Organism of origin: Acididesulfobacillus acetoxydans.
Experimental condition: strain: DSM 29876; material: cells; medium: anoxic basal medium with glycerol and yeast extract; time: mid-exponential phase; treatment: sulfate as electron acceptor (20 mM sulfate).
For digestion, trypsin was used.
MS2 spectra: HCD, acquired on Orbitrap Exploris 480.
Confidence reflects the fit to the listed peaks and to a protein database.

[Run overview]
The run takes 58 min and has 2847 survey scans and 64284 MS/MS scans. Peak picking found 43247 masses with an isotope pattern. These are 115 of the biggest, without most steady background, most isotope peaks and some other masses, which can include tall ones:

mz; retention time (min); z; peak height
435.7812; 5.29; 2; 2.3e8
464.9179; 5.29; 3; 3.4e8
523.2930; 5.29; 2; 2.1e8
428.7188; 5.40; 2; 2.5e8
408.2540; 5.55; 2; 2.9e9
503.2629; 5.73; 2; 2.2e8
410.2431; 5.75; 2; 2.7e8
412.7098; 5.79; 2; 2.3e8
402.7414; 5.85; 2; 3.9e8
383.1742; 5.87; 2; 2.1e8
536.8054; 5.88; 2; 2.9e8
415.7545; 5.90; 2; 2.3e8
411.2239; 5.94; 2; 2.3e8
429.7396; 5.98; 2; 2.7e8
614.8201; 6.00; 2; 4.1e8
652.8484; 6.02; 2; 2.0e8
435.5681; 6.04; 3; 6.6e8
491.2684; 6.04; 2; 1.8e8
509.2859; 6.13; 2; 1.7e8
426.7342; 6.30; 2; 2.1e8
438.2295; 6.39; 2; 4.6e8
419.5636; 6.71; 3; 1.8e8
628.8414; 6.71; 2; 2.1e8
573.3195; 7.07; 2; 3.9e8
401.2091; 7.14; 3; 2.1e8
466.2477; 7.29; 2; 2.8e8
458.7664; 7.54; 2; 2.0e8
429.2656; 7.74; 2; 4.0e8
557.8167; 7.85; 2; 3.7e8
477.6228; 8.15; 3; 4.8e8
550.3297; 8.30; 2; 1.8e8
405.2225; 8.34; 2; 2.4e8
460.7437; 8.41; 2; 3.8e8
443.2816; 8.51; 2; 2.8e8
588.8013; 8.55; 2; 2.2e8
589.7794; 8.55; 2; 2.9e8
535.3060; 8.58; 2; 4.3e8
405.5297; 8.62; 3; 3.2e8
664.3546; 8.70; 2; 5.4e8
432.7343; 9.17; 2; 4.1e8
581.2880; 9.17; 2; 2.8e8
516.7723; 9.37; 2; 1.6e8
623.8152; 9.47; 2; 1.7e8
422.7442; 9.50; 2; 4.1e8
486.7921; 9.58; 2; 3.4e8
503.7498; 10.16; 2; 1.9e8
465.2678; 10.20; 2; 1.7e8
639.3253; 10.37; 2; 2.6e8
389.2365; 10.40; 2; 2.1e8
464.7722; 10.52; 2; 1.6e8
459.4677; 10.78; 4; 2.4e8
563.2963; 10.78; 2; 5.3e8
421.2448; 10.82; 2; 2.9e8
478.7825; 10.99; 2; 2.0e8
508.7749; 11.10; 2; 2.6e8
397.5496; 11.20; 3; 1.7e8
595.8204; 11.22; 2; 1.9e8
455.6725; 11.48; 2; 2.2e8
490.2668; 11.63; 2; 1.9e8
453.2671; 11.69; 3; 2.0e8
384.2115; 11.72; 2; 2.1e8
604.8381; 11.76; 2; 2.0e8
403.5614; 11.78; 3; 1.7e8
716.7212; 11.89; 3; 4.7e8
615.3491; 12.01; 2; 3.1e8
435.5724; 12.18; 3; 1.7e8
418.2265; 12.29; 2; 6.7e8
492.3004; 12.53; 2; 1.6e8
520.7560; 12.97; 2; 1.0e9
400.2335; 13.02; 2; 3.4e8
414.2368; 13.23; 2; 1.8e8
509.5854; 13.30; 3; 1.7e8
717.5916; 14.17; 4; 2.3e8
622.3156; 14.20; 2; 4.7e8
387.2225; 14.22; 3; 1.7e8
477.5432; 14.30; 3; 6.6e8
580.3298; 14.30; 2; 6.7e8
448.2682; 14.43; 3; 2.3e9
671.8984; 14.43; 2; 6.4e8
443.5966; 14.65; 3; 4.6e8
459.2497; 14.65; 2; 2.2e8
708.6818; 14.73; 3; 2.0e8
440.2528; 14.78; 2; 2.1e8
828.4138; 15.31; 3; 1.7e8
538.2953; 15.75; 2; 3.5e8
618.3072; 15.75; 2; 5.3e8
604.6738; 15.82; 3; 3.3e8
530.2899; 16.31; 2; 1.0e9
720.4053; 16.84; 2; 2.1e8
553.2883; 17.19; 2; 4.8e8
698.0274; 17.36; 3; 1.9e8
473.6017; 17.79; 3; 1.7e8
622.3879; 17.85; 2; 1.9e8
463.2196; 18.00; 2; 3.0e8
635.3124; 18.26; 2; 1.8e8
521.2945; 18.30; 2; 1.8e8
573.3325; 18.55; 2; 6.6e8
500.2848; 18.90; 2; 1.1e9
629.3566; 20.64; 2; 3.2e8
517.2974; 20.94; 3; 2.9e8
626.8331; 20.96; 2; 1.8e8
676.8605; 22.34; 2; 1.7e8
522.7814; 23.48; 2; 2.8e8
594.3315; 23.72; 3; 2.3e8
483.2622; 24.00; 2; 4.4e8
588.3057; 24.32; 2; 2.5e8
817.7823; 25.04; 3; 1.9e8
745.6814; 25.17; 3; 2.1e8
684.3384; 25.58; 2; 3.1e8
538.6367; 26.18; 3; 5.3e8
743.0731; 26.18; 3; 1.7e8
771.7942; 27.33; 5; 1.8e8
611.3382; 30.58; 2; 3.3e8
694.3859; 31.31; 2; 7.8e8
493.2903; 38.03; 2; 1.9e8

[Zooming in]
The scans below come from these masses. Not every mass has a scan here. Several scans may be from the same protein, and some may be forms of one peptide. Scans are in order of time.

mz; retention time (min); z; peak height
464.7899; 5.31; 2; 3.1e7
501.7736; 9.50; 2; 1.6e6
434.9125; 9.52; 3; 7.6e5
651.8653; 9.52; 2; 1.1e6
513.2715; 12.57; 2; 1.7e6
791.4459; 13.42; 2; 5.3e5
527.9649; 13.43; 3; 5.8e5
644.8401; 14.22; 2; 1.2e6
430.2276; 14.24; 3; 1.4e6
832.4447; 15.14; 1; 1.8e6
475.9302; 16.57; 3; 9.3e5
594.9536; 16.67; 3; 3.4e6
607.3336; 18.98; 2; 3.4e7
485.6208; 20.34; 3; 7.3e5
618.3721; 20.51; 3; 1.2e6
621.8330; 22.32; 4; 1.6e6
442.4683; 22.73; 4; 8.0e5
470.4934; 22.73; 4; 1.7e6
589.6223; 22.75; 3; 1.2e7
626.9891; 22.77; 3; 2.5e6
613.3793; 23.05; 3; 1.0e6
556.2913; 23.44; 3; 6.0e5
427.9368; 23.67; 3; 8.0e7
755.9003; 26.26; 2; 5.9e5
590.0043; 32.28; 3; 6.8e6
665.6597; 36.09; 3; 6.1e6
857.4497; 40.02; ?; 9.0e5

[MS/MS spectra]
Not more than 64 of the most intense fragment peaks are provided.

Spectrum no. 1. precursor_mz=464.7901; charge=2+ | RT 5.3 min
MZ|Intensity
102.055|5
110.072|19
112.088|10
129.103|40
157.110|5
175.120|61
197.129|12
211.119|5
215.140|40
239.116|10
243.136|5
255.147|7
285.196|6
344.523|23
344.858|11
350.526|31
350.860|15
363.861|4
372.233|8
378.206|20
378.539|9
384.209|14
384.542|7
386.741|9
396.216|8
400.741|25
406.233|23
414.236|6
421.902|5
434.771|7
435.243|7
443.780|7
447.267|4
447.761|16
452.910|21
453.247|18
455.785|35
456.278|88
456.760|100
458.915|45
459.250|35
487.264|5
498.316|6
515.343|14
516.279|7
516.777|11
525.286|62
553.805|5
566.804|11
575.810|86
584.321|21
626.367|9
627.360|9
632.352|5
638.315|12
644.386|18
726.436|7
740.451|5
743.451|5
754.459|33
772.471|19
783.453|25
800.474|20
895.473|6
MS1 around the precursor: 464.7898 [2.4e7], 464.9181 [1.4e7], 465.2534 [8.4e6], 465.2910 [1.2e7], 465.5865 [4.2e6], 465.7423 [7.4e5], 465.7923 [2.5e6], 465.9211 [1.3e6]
Fragment ions: 175.120 y1; 515.343 y4; 644.386 y5; 743.451 y6; 372.233 y6++; 800.474 y7; 400.741 y7++; 285.196 b3; 414.236 b4; 754.459 b7; 157.110 y1-H2O; 498.316 y4-NH3; 627.360 y5-NH3; 783.453 y7-NH3; 455.785 precursor-H2O++; 456.278 precursor-NH3++; 102.055 imm E; 112.088 imm R-NH3
What it could be:
1) KGVEALRR (99%)

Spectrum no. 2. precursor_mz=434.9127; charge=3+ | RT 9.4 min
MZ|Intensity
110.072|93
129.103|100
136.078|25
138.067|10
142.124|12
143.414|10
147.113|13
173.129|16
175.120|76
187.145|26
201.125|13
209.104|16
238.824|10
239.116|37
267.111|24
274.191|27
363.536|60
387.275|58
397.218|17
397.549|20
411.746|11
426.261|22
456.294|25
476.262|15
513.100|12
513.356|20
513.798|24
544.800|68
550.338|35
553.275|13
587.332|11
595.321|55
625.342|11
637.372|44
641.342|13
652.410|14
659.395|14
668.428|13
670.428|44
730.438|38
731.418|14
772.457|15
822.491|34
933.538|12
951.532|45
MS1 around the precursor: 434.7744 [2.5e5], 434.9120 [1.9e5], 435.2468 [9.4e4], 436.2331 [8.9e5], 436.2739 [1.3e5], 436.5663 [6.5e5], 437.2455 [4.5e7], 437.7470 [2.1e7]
Fragment ions: 175.120 y1; 274.191 y2; 387.275 y3; 550.338 y4; 637.372 y5; 822.491 y7; 411.746 y7++; 951.532 y8; 476.262 y8++; 544.800 y9++; 363.536 y9+++; 595.321 y10++; 397.218 y10+++; 187.145 a2; 239.116 internal TH; 267.111 internal HE; 110.072 imm H; 136.078 imm Y
What it could be:
1) LTHEGKSYLVR (99%)

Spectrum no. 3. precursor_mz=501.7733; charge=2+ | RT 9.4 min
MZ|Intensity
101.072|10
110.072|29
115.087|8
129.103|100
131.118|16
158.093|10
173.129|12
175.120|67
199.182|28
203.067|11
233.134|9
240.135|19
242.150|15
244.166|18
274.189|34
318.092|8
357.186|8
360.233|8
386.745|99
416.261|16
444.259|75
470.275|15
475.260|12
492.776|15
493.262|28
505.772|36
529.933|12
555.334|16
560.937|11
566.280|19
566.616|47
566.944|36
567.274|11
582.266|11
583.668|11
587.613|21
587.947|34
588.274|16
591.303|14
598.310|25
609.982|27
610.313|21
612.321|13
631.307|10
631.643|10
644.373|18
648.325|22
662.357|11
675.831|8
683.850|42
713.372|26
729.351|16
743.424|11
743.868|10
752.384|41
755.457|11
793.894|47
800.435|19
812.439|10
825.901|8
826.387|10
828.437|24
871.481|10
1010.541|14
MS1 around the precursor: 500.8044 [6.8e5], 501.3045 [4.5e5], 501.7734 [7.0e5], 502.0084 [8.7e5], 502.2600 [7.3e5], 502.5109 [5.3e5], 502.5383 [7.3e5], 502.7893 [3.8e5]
Fragment ions: 175.120 y1; 274.189 y2; 416.261 y4; 386.745 y7++; 444.259 y8++; 318.092 b3; 729.351 b7; 828.437 b8; 158.093 y1-NH3; 555.334 y5-NH3; 755.457 y7-NH3; 203.067 a2; 800.435 a8; 492.776 precursor-H2O++; 493.262 precursor-NH3++; 242.150 internal AAV
What it could be:
1) DDSLRAAVR (99%)
Likely also present: EKLQALKGQPTVTHDGRK/4 at m/z 502.28, with 612.321 y5; 713.372 y6; 812.439 y7; 1010.541 y9

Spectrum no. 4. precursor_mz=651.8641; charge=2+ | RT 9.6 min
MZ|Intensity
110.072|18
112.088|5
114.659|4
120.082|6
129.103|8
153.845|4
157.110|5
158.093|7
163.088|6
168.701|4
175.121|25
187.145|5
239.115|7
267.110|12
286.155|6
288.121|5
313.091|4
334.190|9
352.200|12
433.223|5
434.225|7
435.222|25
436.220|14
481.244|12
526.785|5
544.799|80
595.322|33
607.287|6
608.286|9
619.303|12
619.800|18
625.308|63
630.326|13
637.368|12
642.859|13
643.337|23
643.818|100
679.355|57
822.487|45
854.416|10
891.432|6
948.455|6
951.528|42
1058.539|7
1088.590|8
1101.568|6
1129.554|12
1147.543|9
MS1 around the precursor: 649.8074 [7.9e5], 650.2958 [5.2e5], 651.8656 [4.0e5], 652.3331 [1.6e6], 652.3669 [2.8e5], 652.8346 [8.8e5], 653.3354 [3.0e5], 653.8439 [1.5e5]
The same neutral mass as scan 2, at another charge and at about the same time. The peaks in common include that scan's y1, y5, y7, y8, y9++ and y10++.
Fragment ions: 175.121 y1; 637.368 y5; 822.487 y7; 951.528 y8; 1088.590 y9; 544.799 y9++; 595.322 y10++; 352.200 b3; 481.244 b4; 157.110 y1-H2O; 158.093 y1-NH3; 334.190 b3-H2O; 187.145 a2; 642.859 precursor-H2O++; 239.115 internal TH; 267.110 internal HE; 436.220 internal GKSY; 110.072 imm H; 112.088 imm R-NH3
What it could be:
1) LTHEGKSYLVR (99%)
Likely also present: RAQGPDAGTFGAR/2 at m/z 652.33, with 625.308 b6; 679.355 y7; 854.416 b9; 891.432 y9; 948.455 y10

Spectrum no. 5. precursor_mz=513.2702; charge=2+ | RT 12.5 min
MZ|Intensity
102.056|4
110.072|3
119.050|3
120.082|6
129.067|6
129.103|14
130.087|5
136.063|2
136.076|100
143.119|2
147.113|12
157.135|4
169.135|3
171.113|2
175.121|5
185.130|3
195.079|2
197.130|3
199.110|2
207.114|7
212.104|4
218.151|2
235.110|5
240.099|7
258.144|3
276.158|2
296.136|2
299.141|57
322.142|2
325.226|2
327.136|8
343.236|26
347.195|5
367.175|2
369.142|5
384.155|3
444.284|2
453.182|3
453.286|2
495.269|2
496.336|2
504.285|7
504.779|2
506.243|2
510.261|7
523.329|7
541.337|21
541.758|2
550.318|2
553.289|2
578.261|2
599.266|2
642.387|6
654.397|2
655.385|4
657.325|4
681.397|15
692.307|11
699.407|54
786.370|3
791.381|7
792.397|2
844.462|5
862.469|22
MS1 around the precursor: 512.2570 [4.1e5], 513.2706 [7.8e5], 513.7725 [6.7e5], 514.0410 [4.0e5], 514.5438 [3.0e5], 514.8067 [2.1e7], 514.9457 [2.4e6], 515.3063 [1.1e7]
Fragment ions: 147.113 y1; 343.236 y3; 444.284 y4; 541.337 y5; 642.387 y6; 699.407 y7; 862.469 y8; 327.136 b2; 384.155 b3; 129.103 y1-H2O; 130.087 y1-NH3; 325.226 y3-H2O; 523.329 y5-H2O; 681.397 y7-H2O; 844.462 y8-H2O; 299.141 a2; 169.135 internal PV-CO; 171.113 internal TP-CO; 197.130 internal PV; 199.110 internal TP; 322.142 internal YGT; 136.076 imm Y
What it could be:
1) YYGTPTPVK (99%)

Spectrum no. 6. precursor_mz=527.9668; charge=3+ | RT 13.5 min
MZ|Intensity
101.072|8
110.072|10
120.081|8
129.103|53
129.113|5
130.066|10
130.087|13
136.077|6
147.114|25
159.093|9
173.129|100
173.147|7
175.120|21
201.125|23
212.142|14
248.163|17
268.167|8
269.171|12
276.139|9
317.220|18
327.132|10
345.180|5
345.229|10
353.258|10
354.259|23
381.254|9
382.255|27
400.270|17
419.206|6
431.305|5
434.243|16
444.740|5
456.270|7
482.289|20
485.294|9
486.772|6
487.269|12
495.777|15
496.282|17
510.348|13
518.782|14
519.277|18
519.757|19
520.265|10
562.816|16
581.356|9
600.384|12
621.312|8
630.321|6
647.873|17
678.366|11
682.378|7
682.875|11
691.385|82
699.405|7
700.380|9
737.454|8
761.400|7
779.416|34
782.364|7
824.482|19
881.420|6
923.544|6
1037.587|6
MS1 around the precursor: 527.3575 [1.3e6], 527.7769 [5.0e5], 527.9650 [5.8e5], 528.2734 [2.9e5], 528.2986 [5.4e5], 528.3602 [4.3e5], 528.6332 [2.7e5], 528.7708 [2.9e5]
Fragment ions: 175.120 y1; 400.270 y3; 600.384 y5; 737.454 y6; 824.482 y7; 923.544 y8; 1037.587 y9; 562.816 y10++; 647.873 y12++; 691.385 y13++; 201.125 b2; 345.180 b4; 682.378 y13-H2O++; 682.875 y13-NH3++; 173.129 a2; 110.072 imm H; 129.113 imm R
What it could be:
1) TVSGLSNVSHSLPKR (99%)

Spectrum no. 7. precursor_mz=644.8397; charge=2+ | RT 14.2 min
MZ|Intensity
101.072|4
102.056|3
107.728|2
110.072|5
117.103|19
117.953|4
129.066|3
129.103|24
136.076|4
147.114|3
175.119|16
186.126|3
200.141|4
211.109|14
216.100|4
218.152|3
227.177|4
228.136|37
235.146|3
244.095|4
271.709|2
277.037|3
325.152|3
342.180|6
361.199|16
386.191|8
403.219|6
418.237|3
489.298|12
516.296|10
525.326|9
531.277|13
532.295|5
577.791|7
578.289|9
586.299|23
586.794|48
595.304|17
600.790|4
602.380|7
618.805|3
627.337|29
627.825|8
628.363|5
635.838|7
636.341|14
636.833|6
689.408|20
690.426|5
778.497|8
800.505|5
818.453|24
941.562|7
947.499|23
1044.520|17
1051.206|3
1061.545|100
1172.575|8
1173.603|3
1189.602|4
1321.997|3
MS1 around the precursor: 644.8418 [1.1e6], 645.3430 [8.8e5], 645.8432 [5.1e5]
Fragment ions: 175.119 y1; 361.199 y2; 489.298 y3; 602.380 y4; 689.408 y5; 818.453 y6; 947.499 y7; 1061.545 y8; 531.277 y8++; 1189.602 y9; 595.304 y9++; 228.136 b2; 342.180 b3; 1044.520 y8-NH3; 1172.575 y9-NH3; 586.299 y9-H2O++; 586.794 y9-NH3++; 211.109 b2-NH3; 325.152 b3-NH3; 200.141 a2; 635.838 precursor-H2O++; 216.100 internal NE-CO; 244.095 internal NE; 101.072 imm Q; 102.056 imm E
What it could be:
1) VQNEESLKWR (99%)

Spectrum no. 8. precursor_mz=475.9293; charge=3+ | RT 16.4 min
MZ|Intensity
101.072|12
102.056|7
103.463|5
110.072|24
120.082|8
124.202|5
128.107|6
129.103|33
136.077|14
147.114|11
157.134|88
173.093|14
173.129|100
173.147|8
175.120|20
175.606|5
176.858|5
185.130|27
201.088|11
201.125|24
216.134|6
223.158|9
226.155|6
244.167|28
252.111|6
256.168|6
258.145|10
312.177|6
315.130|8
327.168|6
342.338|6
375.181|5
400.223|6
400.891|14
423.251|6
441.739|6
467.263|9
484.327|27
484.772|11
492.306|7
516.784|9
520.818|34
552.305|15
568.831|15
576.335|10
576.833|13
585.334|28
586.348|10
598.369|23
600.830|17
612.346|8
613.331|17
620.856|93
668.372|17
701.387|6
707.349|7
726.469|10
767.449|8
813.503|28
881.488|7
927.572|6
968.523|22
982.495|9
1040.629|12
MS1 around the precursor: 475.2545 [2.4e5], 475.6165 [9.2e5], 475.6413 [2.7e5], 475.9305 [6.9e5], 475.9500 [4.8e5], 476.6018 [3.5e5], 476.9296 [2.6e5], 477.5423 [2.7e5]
Compared with scan 6, the neutral mass is about 156.11 Da lighter. Recurring here: scan 6's b2. Moved by the same mass, divided by the ion's charge: that scan's y7 to 668.372 (y6 here), y8 to 767.449 (y7 here), y9 to 881.488 (y8 here), y10++ to 484.772 (y9++ here), y13++ to 613.331 (y12++ here).
Fragment ions: 147.114 y1; 244.167 y2; 668.372 y6; 767.449 y7; 881.488 y8; 968.523 y9; 484.772 y9++; 613.331 y12++; 201.125 b2; 982.495 b10; 129.103 y1-H2O; 226.155 y2-H2O; 327.168 b4-H2O; 173.129 a2; 258.145 internal SGL; 110.072 imm H
What it could be:
1) TVSGLSNVSHSLPK (99%)
Likely also present: AIAEGGLSKNPVLR/3 at m/z 475.62, with 175.120 y1; 185.130 b2; 256.168 b3; 484.327 y4; 598.369 y5; 726.469 y6; 813.503 y7; 1040.629 y10

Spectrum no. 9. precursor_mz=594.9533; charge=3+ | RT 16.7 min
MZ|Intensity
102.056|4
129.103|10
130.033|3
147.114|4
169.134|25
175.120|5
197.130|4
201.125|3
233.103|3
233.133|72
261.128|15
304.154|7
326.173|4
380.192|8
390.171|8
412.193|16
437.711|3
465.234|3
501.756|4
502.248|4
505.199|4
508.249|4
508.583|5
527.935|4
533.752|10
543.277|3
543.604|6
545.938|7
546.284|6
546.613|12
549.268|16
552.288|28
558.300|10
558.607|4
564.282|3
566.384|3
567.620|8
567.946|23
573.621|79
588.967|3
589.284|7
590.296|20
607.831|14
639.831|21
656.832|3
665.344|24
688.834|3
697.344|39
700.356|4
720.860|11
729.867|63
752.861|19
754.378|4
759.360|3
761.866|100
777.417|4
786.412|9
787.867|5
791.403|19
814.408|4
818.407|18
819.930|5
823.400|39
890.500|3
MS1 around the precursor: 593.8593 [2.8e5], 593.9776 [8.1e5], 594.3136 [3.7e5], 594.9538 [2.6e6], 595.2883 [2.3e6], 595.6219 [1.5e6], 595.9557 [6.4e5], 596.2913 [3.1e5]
Fragment ions: 175.120 y1; 304.154 y4++; 412.193 y6++; 533.752 y8++; 590.296 y9++; 639.831 y10++; 697.344 y11++; 465.234 y11+++; 761.866 y12++; 508.249 y12+++; 818.407 y13++; 545.938 y13+++; 261.128 b2; 390.171 b3; 505.199 b4; 380.192 y6-CH4SO++; 501.756 y8-CH4SO++; 558.300 y9-CH4SO++; 607.831 y10-CH4SO++; 665.344 y11-CH4SO++; 688.834 y11-NH3++; 729.867 y12-CH4SO++; 752.861 y12-H2O++; 786.412 y13-CH4SO++; 197.130 b2-CH4SO; 326.173 b3-CH4SO; 233.133 a2; 573.621 precursor-CH4SO+++; 102.056 imm E; 508.583 y12+++ isotope
What it could be:
1) M(+15.99)IEDVLKDSEERM(+15.99)R (99%)

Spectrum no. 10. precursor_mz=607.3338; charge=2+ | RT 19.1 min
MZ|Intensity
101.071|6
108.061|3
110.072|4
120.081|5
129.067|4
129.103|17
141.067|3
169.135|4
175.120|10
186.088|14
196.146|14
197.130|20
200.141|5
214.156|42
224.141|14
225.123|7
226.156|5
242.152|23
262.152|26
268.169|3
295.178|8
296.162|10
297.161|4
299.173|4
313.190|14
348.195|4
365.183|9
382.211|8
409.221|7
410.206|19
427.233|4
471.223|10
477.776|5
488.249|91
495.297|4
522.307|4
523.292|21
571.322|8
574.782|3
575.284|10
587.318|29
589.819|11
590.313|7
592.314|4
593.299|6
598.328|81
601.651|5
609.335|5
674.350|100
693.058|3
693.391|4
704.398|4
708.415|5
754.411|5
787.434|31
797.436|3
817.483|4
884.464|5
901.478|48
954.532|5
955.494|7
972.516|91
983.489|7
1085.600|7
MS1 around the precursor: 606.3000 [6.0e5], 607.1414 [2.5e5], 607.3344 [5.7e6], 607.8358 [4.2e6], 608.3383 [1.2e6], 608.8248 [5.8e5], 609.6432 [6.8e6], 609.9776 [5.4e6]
Fragment ions: 175.120 y1; 262.152 y2; 488.249 y4; 587.318 y5; 674.350 y6; 787.434 y7; 901.478 y8; 972.516 y9; 1085.600 y10; 242.152 b2; 313.190 b3; 427.233 b4; 471.223 y4-NH3; 955.494 y9-NH3; 224.141 b2-H2O; 225.123 b2-NH3; 295.178 b3-H2O; 296.162 b3-NH3; 409.221 b4-H2O; 410.206 b4-NH3; 522.307 b5-H2O; 523.292 b5-NH3; 609.335 b6-H2O; 101.071 a1; 214.156 a2; 598.328 precursor-H2O++; 169.135 internal VP-CO; 186.088 internal AN; 197.130 internal VP; 299.173 internal LAN
What it could be:
1) QLANLSVPESR (99%)

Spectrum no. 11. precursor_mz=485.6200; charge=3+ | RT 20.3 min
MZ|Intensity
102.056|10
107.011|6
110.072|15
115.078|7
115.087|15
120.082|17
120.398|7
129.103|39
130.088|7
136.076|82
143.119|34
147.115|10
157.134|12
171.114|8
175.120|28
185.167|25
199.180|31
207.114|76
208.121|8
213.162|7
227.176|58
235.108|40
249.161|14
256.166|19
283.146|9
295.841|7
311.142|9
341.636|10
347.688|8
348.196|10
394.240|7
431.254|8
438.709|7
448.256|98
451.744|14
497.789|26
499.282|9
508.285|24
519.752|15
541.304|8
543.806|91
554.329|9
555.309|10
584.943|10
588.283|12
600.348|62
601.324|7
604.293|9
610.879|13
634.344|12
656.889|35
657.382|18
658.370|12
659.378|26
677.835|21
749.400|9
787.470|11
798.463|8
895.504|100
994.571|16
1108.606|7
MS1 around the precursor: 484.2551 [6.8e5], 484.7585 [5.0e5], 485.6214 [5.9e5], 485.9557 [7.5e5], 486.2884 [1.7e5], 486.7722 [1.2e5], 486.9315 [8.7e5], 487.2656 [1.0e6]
Fragment ions: 147.115 y1; 541.304 y5; 798.463 y7; 895.504 y8; 448.256 y8++; 994.571 y9; 497.789 y9++; 554.329 y10++; 610.879 y11++; 235.108 b2; 348.196 b3; 129.103 y1-H2O; 130.088 y1-NH3; 207.114 a2; 102.056 imm E; 136.076 imm Y
What it could be:
1) AYILVPTRPPAEK (99%)

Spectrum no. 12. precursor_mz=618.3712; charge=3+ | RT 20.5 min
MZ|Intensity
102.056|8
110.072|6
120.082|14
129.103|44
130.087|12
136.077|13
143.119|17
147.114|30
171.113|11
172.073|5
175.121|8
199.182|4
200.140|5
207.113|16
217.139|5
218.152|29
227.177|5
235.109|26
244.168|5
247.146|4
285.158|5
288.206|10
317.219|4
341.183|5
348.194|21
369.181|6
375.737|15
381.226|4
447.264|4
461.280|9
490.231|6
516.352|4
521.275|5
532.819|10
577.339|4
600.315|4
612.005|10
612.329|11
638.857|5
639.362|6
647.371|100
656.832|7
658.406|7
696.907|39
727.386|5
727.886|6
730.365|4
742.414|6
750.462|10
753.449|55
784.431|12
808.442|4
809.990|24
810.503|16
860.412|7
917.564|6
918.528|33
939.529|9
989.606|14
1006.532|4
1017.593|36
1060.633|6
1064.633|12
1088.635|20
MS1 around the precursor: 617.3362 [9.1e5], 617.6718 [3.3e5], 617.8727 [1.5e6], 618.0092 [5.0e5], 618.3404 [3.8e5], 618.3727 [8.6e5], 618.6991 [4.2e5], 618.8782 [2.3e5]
Relative to scan 11, the neutral mass is about 398.25 Da heavier. The peaks in common include that scan's b2 and b3. Moved by the same mass, divided by the ion's charge: scan 11's y8++ to 647.371 (y11++ here), y9++ to 696.907 (y12++ here), y10++ to 753.449 (y13++ here), y11++ to 809.990 (y14++ here).
Fragment ions: 175.121 y1; 288.206 y2; 939.529 y8; 647.371 y11++; 696.907 y12++; 753.449 y13++; 809.990 y14++; 235.109 b2; 348.194 b3; 461.280 b4; 638.857 y11-NH3++; 207.113 a2; 102.056 imm E; 136.077 imm Y; 639.362 y11-NH3++ isotope
What it could be:
1) AYILVPTRPPAEKEIR (90%)
Likely also present: AVFIRAPYVAK/2 at m/z 617.87, with 147.114 y1; 171.113 b2; 218.152 y2; 317.219 y3; 577.339 y5; 658.406 b6; 917.564 y8; 918.528 b8; 1017.593 b9; 1064.633 y9; 1088.635 b10

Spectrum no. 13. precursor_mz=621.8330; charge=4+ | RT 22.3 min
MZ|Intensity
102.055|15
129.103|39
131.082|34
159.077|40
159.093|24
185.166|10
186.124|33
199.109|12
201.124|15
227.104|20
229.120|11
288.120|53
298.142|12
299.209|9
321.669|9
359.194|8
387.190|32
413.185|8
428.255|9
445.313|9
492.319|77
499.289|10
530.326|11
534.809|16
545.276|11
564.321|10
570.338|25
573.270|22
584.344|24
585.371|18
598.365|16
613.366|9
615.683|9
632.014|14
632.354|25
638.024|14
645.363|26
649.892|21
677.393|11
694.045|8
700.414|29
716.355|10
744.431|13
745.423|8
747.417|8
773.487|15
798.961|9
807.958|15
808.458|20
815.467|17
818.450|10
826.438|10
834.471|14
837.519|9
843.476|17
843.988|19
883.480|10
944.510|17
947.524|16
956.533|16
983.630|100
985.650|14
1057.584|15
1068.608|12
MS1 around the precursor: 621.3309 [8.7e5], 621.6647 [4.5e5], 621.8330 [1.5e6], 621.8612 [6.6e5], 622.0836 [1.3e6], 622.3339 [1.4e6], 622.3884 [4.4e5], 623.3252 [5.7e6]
Fragment ions: 445.313 y4; 773.487 y7; 983.630 y9; 492.319 y9++; 585.371 y11++; 649.892 y12++; 700.414 y13++; 807.958 y16++; 843.476 y17++; 956.533 y19++; 638.024 y19+++; 159.077 b2; 288.120 b3; 387.190 b4; 573.270 b5; 129.103 y1-H2O; 798.961 y16-H2O++; 834.471 y17-H2O++; 947.524 y19-H2O++; 131.082 a2; 359.194 a4; 545.276 a5; 199.109 internal PE-CO; 201.124 internal EV-CO; 227.104 internal PE; 229.120 internal EV; 298.142 internal PEA; 413.185 internal WPE; 102.055 imm E; 159.093 imm W; 808.458 y16++ isotope
What it could be:
1) SAEVWPEAGGTTESVPLAEKGKLK (99%)
Likely also present: GKIEAVGGKVEVG/2 at m/z 621.86, with 186.124 b2; 299.209 b3; 428.255 b4; 499.289 b5; 645.363 y7; 744.431 y8; 815.467 y9; 944.510 y10; 1068.608 b11

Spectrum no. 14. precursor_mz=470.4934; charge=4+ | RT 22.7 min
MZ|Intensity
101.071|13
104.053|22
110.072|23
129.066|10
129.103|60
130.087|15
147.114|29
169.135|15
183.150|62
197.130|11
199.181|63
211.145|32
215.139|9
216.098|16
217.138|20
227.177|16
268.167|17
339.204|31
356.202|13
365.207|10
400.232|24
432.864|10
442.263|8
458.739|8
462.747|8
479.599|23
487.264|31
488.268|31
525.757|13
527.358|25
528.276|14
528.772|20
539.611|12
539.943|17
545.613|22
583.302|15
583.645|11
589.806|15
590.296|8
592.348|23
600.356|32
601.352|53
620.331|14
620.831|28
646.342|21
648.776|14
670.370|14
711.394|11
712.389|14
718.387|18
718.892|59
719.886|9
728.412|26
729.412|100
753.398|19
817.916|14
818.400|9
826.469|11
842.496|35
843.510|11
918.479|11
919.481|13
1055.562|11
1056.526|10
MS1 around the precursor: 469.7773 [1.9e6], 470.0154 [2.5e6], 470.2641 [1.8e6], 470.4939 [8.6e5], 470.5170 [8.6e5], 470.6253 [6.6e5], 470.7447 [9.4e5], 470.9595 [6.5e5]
Fragment ions: 147.114 y1; 525.757 y8++; 589.806 y9++; 646.342 y10++; 753.398 y12++; 817.916 y13++; 545.613 y13+++; 583.302 y14+++; 129.103 y1-H2O; 130.087 y1-NH3; 217.138 a2; 104.053 imm M
What it could be:
1) MIEDVLKDSEERMRK (90%)

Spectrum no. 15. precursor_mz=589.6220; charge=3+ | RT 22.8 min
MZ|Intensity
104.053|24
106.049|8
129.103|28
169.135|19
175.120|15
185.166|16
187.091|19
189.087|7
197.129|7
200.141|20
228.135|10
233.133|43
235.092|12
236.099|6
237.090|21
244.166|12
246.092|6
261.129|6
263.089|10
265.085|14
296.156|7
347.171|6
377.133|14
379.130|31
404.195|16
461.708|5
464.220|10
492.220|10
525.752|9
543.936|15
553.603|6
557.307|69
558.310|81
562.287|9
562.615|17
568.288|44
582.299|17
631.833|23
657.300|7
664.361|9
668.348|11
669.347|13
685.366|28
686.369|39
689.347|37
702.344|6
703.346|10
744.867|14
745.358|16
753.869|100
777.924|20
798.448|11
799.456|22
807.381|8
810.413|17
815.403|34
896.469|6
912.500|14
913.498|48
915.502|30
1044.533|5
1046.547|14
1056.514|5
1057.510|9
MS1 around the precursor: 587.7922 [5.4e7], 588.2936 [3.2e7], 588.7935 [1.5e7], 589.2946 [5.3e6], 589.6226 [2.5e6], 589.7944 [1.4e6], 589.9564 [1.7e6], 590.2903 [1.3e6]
Against scan 9, this peptide measures about 15.99 Da lighter. Shared peaks include that scan's b2 and y1. Moved by the same mass, divided by the ion's charge: scan 9's y4++ to 296.156, y6++ to 404.195, y8++ to 525.752, y9++ to 582.299, y10++ to 631.833.
Fragment ions: 175.120 y1; 296.156 y4++; 807.381 y6; 404.195 y6++; 461.708 y7++; 525.752 y8++; 582.299 y9++; 631.833 y10++; 689.347 y11++; 753.869 y12++; 810.413 y13++; 261.129 b2; 702.344 y5-H2O; 744.867 y12-H2O++; 745.358 y12-NH3++; 197.129 b2-CH4SO; 233.133 a2; 568.288 precursor-CH4SO+++; 104.053 imm M
What it could be:
1) M(+15.99)IEDVLKDSEERMR (99%)

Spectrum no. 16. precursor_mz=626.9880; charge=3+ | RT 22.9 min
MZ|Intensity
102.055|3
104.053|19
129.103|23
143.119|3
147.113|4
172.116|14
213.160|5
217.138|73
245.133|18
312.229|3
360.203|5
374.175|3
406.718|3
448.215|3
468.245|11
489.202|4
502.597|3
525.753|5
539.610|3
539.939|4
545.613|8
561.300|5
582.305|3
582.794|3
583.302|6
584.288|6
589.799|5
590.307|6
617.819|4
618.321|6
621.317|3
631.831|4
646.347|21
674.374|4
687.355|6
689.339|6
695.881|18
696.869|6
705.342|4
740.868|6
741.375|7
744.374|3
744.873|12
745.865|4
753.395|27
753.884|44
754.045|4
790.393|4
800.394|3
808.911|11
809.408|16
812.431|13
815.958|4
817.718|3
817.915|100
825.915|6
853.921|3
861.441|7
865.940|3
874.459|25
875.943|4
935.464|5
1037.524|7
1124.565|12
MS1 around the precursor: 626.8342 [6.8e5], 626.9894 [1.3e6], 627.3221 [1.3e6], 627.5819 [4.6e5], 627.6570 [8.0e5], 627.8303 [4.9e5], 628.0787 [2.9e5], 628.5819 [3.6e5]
The same neutral mass as scan 14, at another charge and at about the same time. Recurring here: that scan's y1, y8++, y9++, y10++, y12++, y13++ and y13+++.
Fragment ions: 147.113 y1; 360.203 y5++; 935.464 y7; 468.245 y7++; 525.753 y8++; 589.799 y9++; 646.347 y10++; 695.881 y11++; 753.395 y12++; 502.597 y12+++; 817.915 y13++; 545.613 y13+++; 874.459 y14++; 245.133 b2; 374.175 b3; 489.202 b4; 129.103 y1-H2O; 687.355 y11-NH3++; 744.873 y12-NH3++; 808.911 y13-H2O++; 809.408 y13-NH3++; 865.940 y14-NH3++; 812.431 b7-NH3; 406.718 b7-NH3++; 217.138 a2; 621.317 precursor-NH3+++; 213.160 internal VL; 102.055 imm E; 104.053 imm M
What it could be:
1) MIEDVLKDSEERMRK (99%)

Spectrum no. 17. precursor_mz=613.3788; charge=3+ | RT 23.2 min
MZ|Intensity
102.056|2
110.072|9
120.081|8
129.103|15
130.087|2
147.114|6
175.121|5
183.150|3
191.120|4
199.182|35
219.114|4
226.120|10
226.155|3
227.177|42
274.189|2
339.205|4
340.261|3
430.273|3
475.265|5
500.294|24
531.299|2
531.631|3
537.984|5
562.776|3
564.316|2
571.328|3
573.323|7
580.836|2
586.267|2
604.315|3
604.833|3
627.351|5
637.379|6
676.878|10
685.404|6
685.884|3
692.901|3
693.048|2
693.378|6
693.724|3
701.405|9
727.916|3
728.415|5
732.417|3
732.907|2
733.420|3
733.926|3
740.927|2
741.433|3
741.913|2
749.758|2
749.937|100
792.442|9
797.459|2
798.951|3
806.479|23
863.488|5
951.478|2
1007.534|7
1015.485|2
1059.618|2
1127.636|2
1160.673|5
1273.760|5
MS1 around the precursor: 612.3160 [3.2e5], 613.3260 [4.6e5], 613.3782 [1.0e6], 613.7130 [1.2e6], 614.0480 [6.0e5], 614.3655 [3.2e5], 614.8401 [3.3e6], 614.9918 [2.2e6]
Fragment ions: 147.114 y1; 430.273 y7++; 1059.618 y9; 1160.673 y10; 580.836 y10++; 1273.760 y11; 637.379 y11++; 701.405 y12++; 749.937 y13++; 500.294 y13+++; 806.479 y14++; 227.177 b2; 340.261 b3; 129.103 y1-H2O; 130.087 y1-NH3; 692.901 y12-NH3++; 740.927 y13-H2O++; 741.433 y13-NH3++; 797.459 y14-H2O++; 199.182 a2; 226.120 internal PQ; 339.205 internal IPQ; 102.056 imm E
What it could be:
1) LIIPQLTAEKRSEIVK (99%)

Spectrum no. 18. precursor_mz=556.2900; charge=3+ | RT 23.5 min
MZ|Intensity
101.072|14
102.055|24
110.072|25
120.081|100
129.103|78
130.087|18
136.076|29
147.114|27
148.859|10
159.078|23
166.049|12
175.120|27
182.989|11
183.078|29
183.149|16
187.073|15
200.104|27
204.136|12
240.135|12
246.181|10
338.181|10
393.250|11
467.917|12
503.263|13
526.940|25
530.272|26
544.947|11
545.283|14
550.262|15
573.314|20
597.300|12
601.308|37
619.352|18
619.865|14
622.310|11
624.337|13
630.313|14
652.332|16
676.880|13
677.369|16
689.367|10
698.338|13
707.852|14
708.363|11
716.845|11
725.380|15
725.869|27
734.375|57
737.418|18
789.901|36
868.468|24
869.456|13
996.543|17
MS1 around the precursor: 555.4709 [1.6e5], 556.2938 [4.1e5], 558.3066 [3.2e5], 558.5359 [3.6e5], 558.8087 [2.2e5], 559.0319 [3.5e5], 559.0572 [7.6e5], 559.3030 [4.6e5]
Fragment ions: 147.114 y1; 246.181 y2; 393.250 y3; 737.418 y6; 868.468 y7; 996.543 y8; 619.352 y10++; 734.375 y12++; 200.104 b2; 129.103 y1-H2O; 130.087 y1-NH3; 725.380 y12-H2O++; 725.869 y12-NH3++; 789.901 y13-NH3++; 183.078 b2-NH3; 101.072 imm Q; 120.081 imm F
What it could be:
1) AQDDLQKMTDKFVK (99%)

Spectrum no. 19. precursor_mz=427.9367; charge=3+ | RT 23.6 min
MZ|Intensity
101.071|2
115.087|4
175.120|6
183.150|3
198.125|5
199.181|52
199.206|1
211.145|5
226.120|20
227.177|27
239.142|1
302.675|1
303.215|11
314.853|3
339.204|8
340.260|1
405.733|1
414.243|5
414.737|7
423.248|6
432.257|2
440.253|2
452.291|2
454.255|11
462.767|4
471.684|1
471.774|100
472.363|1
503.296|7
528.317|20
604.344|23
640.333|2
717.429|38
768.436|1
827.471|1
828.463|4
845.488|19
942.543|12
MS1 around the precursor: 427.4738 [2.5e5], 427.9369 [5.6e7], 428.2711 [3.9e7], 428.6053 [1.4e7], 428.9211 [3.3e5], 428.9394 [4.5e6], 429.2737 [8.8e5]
Compared with scan 17, this peptide measures about 556.33 Da lighter. Recurring here: scan 17's b2 and b3. Shifted by that mass, divided by the ion's charge: that scan's y9 to 503.296 (y4 here), y10 to 604.344 (y5 here), y10++ to 302.675 (y5++ here), y11 to 717.429 (y6 here), y12++ to 423.248 (y7++ here).
Fragment ions: 175.120 y1; 303.215 y2; 432.257 y3; 503.296 y4; 604.344 y5; 302.675 y5++; 717.429 y6; 845.488 y7; 423.248 y7++; 942.543 y8; 471.774 y8++; 314.853 y8+++; 528.317 y9++; 227.177 b2; 340.260 b3; 414.243 y3-H2O; 827.471 y7-H2O; 828.463 y7-NH3; 414.737 y7-NH3++; 462.767 y8-H2O++; 199.181 a2; 183.150 internal IP-CO; 198.125 internal PQ-CO; 211.145 internal IP; 226.120 internal PQ; 339.204 internal IPQ; 440.253 internal PQLT; 452.291 internal IIPQ; 640.333 internal PQLTAE; 101.071 imm Q
What it could be:
1) LIIPQLTAEKR (99%)

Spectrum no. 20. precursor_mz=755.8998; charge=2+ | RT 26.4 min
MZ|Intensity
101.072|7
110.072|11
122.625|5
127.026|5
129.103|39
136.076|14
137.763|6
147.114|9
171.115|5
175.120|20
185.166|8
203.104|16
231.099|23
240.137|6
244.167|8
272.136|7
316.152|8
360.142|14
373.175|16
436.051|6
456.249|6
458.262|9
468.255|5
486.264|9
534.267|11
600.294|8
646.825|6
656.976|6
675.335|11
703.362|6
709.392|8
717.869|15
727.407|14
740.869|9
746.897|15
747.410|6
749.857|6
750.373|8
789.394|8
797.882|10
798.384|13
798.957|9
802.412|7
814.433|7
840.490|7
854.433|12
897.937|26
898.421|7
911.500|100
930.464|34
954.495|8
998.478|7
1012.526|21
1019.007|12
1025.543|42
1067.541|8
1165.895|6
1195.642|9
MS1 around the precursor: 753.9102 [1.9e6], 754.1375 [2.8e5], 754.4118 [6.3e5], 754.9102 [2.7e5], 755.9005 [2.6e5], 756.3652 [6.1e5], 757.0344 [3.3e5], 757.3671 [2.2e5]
Fragment ions: 175.120 y1; 727.407 y7; 814.433 y8; 911.500 y9; 456.249 y9++; 1025.543 y10; 1195.642 y12; 316.152 b3; 373.175 b4; 486.264 b5; 600.294 b6; 709.392 y7-H2O; 703.362 y14-H2O++; 468.255 b5-H2O; 458.262 a5; 746.897 precursor-H2O++
What it could be:
1) SDLGLNPSSD(-18.01)GVVIR (45%)
2) SDLGLNPSS(-18.01)DGVVIR (35%)
Too few site-determining ions to place the modification firmly.

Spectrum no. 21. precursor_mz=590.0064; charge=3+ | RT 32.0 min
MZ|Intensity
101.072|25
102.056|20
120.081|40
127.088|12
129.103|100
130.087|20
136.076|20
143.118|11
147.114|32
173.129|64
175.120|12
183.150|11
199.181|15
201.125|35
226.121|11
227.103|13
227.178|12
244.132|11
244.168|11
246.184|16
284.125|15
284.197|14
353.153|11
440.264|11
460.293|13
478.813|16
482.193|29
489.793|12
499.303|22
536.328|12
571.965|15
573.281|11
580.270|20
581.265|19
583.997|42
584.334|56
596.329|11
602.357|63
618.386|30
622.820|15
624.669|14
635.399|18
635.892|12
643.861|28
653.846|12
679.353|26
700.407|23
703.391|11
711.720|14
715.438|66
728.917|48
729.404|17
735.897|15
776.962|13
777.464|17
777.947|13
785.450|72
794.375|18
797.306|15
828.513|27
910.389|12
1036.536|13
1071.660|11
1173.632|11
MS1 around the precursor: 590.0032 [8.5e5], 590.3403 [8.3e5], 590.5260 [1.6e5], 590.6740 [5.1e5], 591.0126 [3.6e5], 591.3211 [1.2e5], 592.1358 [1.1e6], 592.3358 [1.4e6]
Fragment ions: 147.114 y1; 246.184 y2; 602.357 y6; 715.438 y7; 828.513 y8; 478.813 y9++; 1071.660 y10; 536.328 y10++; 635.399 y12++; 499.303 y14+++; 776.962 y15++; 129.103 y1-H2O; 130.087 y1-NH3; 353.153 b4-NH3; 482.193 b5-NH3; 580.270 b6-H2O; 581.265 b6-NH3; 679.353 b7-H2O; 794.375 b8-H2O; 1036.536 b10-NH3; 101.072 a1; 583.997 precursor-H2O+++; 584.334 precursor-NH3+++; 284.125 internal GPE; 284.197 internal LLG; 102.056 imm E; 777.464 y15++ isotope
What it could be:
1) QSGPEVVDKLLGEGLVK (99%)

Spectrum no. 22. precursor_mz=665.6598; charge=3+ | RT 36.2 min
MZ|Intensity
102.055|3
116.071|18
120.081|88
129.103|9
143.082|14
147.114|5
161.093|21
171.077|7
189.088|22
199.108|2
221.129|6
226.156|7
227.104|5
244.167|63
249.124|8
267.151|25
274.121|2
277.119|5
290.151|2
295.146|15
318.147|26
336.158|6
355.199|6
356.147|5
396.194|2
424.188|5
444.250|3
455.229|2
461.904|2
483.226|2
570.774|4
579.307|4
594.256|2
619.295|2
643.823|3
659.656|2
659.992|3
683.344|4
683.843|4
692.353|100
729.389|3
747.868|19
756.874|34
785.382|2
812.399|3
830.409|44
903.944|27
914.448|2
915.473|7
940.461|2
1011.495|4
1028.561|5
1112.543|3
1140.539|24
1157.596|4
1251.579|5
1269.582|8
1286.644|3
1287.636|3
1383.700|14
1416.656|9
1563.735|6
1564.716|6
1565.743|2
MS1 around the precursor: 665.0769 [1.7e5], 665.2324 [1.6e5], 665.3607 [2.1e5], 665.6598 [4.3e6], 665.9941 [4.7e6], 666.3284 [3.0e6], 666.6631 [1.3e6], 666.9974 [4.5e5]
Fragment ions: 147.114 y1; 244.167 y2; 444.250 y4; 729.389 y6; 915.473 y7; 1028.561 y8; 1157.596 y9; 579.307 y9++; 1286.644 y10; 643.823 y10++; 1383.700 y11; 692.353 y11++; 756.874 y12++; 830.409 y13++; 903.944 y14++; 189.088 b2; 336.158 b3; 483.226 b4; 129.103 y1-H2O; 226.156 y2-H2O; 355.199 y3-H2O; 683.344 y11-H2O++; 683.843 y11-NH3++; 747.868 y12-H2O++; 171.077 b2-H2O; 318.147 b3-H2O; 594.256 b5-H2O; 161.093 a2; 455.229 a4; 659.656 precursor-H2O+++; 199.108 internal EP-CO; 221.129 internal TF-CO; 227.104 internal EP; 249.124 internal TF; 267.151 internal FF-CO; 277.119 internal FE; 295.146 internal FF; 356.147 internal EPE; 396.194 internal TFF; 424.188 internal FFE; 102.055 imm E; 120.081 imm F; 659.992 precursor-H2O+++ isotope
What it could be:
1) STFFEPEELWREAEPK (99%)

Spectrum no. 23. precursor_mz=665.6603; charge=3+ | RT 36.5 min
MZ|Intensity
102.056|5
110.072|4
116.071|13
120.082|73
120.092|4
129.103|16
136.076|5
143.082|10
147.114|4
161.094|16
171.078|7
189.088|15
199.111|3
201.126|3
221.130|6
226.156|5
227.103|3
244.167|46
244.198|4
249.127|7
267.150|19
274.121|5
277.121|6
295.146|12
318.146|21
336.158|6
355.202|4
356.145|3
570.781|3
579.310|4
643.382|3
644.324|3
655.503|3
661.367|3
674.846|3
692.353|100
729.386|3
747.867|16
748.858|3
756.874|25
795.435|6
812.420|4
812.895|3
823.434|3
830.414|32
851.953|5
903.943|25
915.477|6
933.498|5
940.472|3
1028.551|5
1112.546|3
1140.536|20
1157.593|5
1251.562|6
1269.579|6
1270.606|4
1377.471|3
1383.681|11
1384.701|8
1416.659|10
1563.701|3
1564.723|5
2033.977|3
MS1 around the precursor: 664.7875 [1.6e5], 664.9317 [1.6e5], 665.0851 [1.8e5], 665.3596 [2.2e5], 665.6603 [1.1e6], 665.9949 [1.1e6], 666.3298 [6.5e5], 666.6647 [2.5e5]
The same precursor as scan 22 and at about the same time. The peaks in common include that scan's y8, y9, y9++, y11, y11++, y12++, y13++ and y14++.
Fragment ions: 147.114 y1; 244.167 y2; 729.386 y6; 915.477 y7; 1028.551 y8; 1157.593 y9; 579.310 y9++; 1383.681 y11; 692.353 y11++; 756.874 y12++; 830.414 y13++; 903.943 y14++; 189.088 b2; 336.158 b3; 129.103 y1-H2O; 226.156 y2-H2O; 355.202 y3-H2O; 570.781 y9-NH3++; 747.867 y12-H2O++; 171.078 b2-H2O; 318.146 b3-H2O; 161.094 a2; 199.111 internal EP-CO; 221.130 internal TF-CO; 227.103 internal EP; 249.127 internal TF; 267.150 internal FF-CO; 277.121 internal FE; 295.146 internal FF; 356.145 internal EPE; 102.056 imm E; 120.082 imm F
What it could be:
1) STFFEPEELWREAEPK (99%)

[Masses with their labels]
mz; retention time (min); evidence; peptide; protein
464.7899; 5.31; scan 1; KGVEALRR; frr
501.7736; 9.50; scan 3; DDSLRAAVR; Aldolase-type TIM barrel (A0A8S0W5L8)
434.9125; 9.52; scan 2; LTHEGKSYLVR; Aldolase-type TIM barrel (A0A8S0W5L8)
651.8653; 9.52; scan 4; LTHEGKSYLVR; Aldolase-type TIM barrel (A0A8S0W5L8)
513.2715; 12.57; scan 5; YYGTPTPVK; frr
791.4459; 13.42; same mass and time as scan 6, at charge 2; TVSGLSNVSHSLPKR; Pterin binding enzyme (A0A8S0XB51)
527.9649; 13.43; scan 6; TVSGLSNVSHSLPKR; Pterin binding enzyme (A0A8S0XB51)
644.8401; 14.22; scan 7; VQNEESLKWR; miaB
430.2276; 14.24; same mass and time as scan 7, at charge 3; VQNEESLKWR; miaB
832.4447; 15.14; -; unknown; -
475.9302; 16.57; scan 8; TVSGLSNVSHSLPK; Pterin binding enzyme (A0A8S0XB51)
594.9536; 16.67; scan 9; M(+15.99)IEDVLKDSEERM(+15.99)R; frr
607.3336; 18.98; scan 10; QLANLSVPESR; frr
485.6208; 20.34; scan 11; AYILVPTRPPAEK; Aldolase-type TIM barrel (A0A8S0W5L8)
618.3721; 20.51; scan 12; AYILVPTRPPAEKEIR; Aldolase-type TIM barrel (A0A8S0W5L8)
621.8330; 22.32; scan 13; SAEVWPEAGGTTESVPLAEKGKLK; miaB
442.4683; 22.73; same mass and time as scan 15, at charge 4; M(+15.99)IEDVLKDSEERMR; frr
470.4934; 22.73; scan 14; MIEDVLKDSEERMRK; frr
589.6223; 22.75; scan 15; M(+15.99)IEDVLKDSEERMR; frr
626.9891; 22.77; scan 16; MIEDVLKDSEERMRK; frr
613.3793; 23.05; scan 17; LIIPQLTAEKRSEIVK; frr
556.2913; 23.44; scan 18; AQDDLQKMTDKFVK; frr
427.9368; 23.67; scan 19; LIIPQLTAEKR; frr
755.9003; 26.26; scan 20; SDLGLNPSSD(-18.01)GVVIR (only a guess); frr, if the peptide is right
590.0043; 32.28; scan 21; QSGPEVVDKLLGEGLVK; Aldolase-type TIM barrel (A0A8S0W5L8)
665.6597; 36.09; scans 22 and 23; STFFEPEELWREAEPK; Aldolase-type TIM barrel (A0A8S0W5L8)
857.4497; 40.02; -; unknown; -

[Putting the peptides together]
- Scans 1, 5, 9, 10, 14, 15, 16, 17, 18 and 19: 8 peptides of Ribosome-recycling factor (frr, A0A8S0WHA8). These scans cover residues 1-22, 44-63, 100-115 and 156-169 of its 185 residues. Scan 20 may belong here too.
- Scans 2, 3, 4, 11, 12, 21, 22 and 23: 6 peptides of Aldolase-type TIM barrel (DEACI_4111, A0A8S0W5L8). These scans cover residues 54-69, 209-224, 228-236, 289-305 and 307-317 of its 319 residues.
- Scans 6 and 8: 2 peptides of Pterin binding enzyme (DEACI_1429, A0A8S0XB51). These scans cover residues 190-204 of its 263 residues.
- Scans 7 and 13: 2 peptides of tRNA-2-methylthio-N(6)-dimethylallyladenosine synthase (miaB, A0A8S0X5U3). These scans cover residues 128-151 and 369-378 of its 441 residues.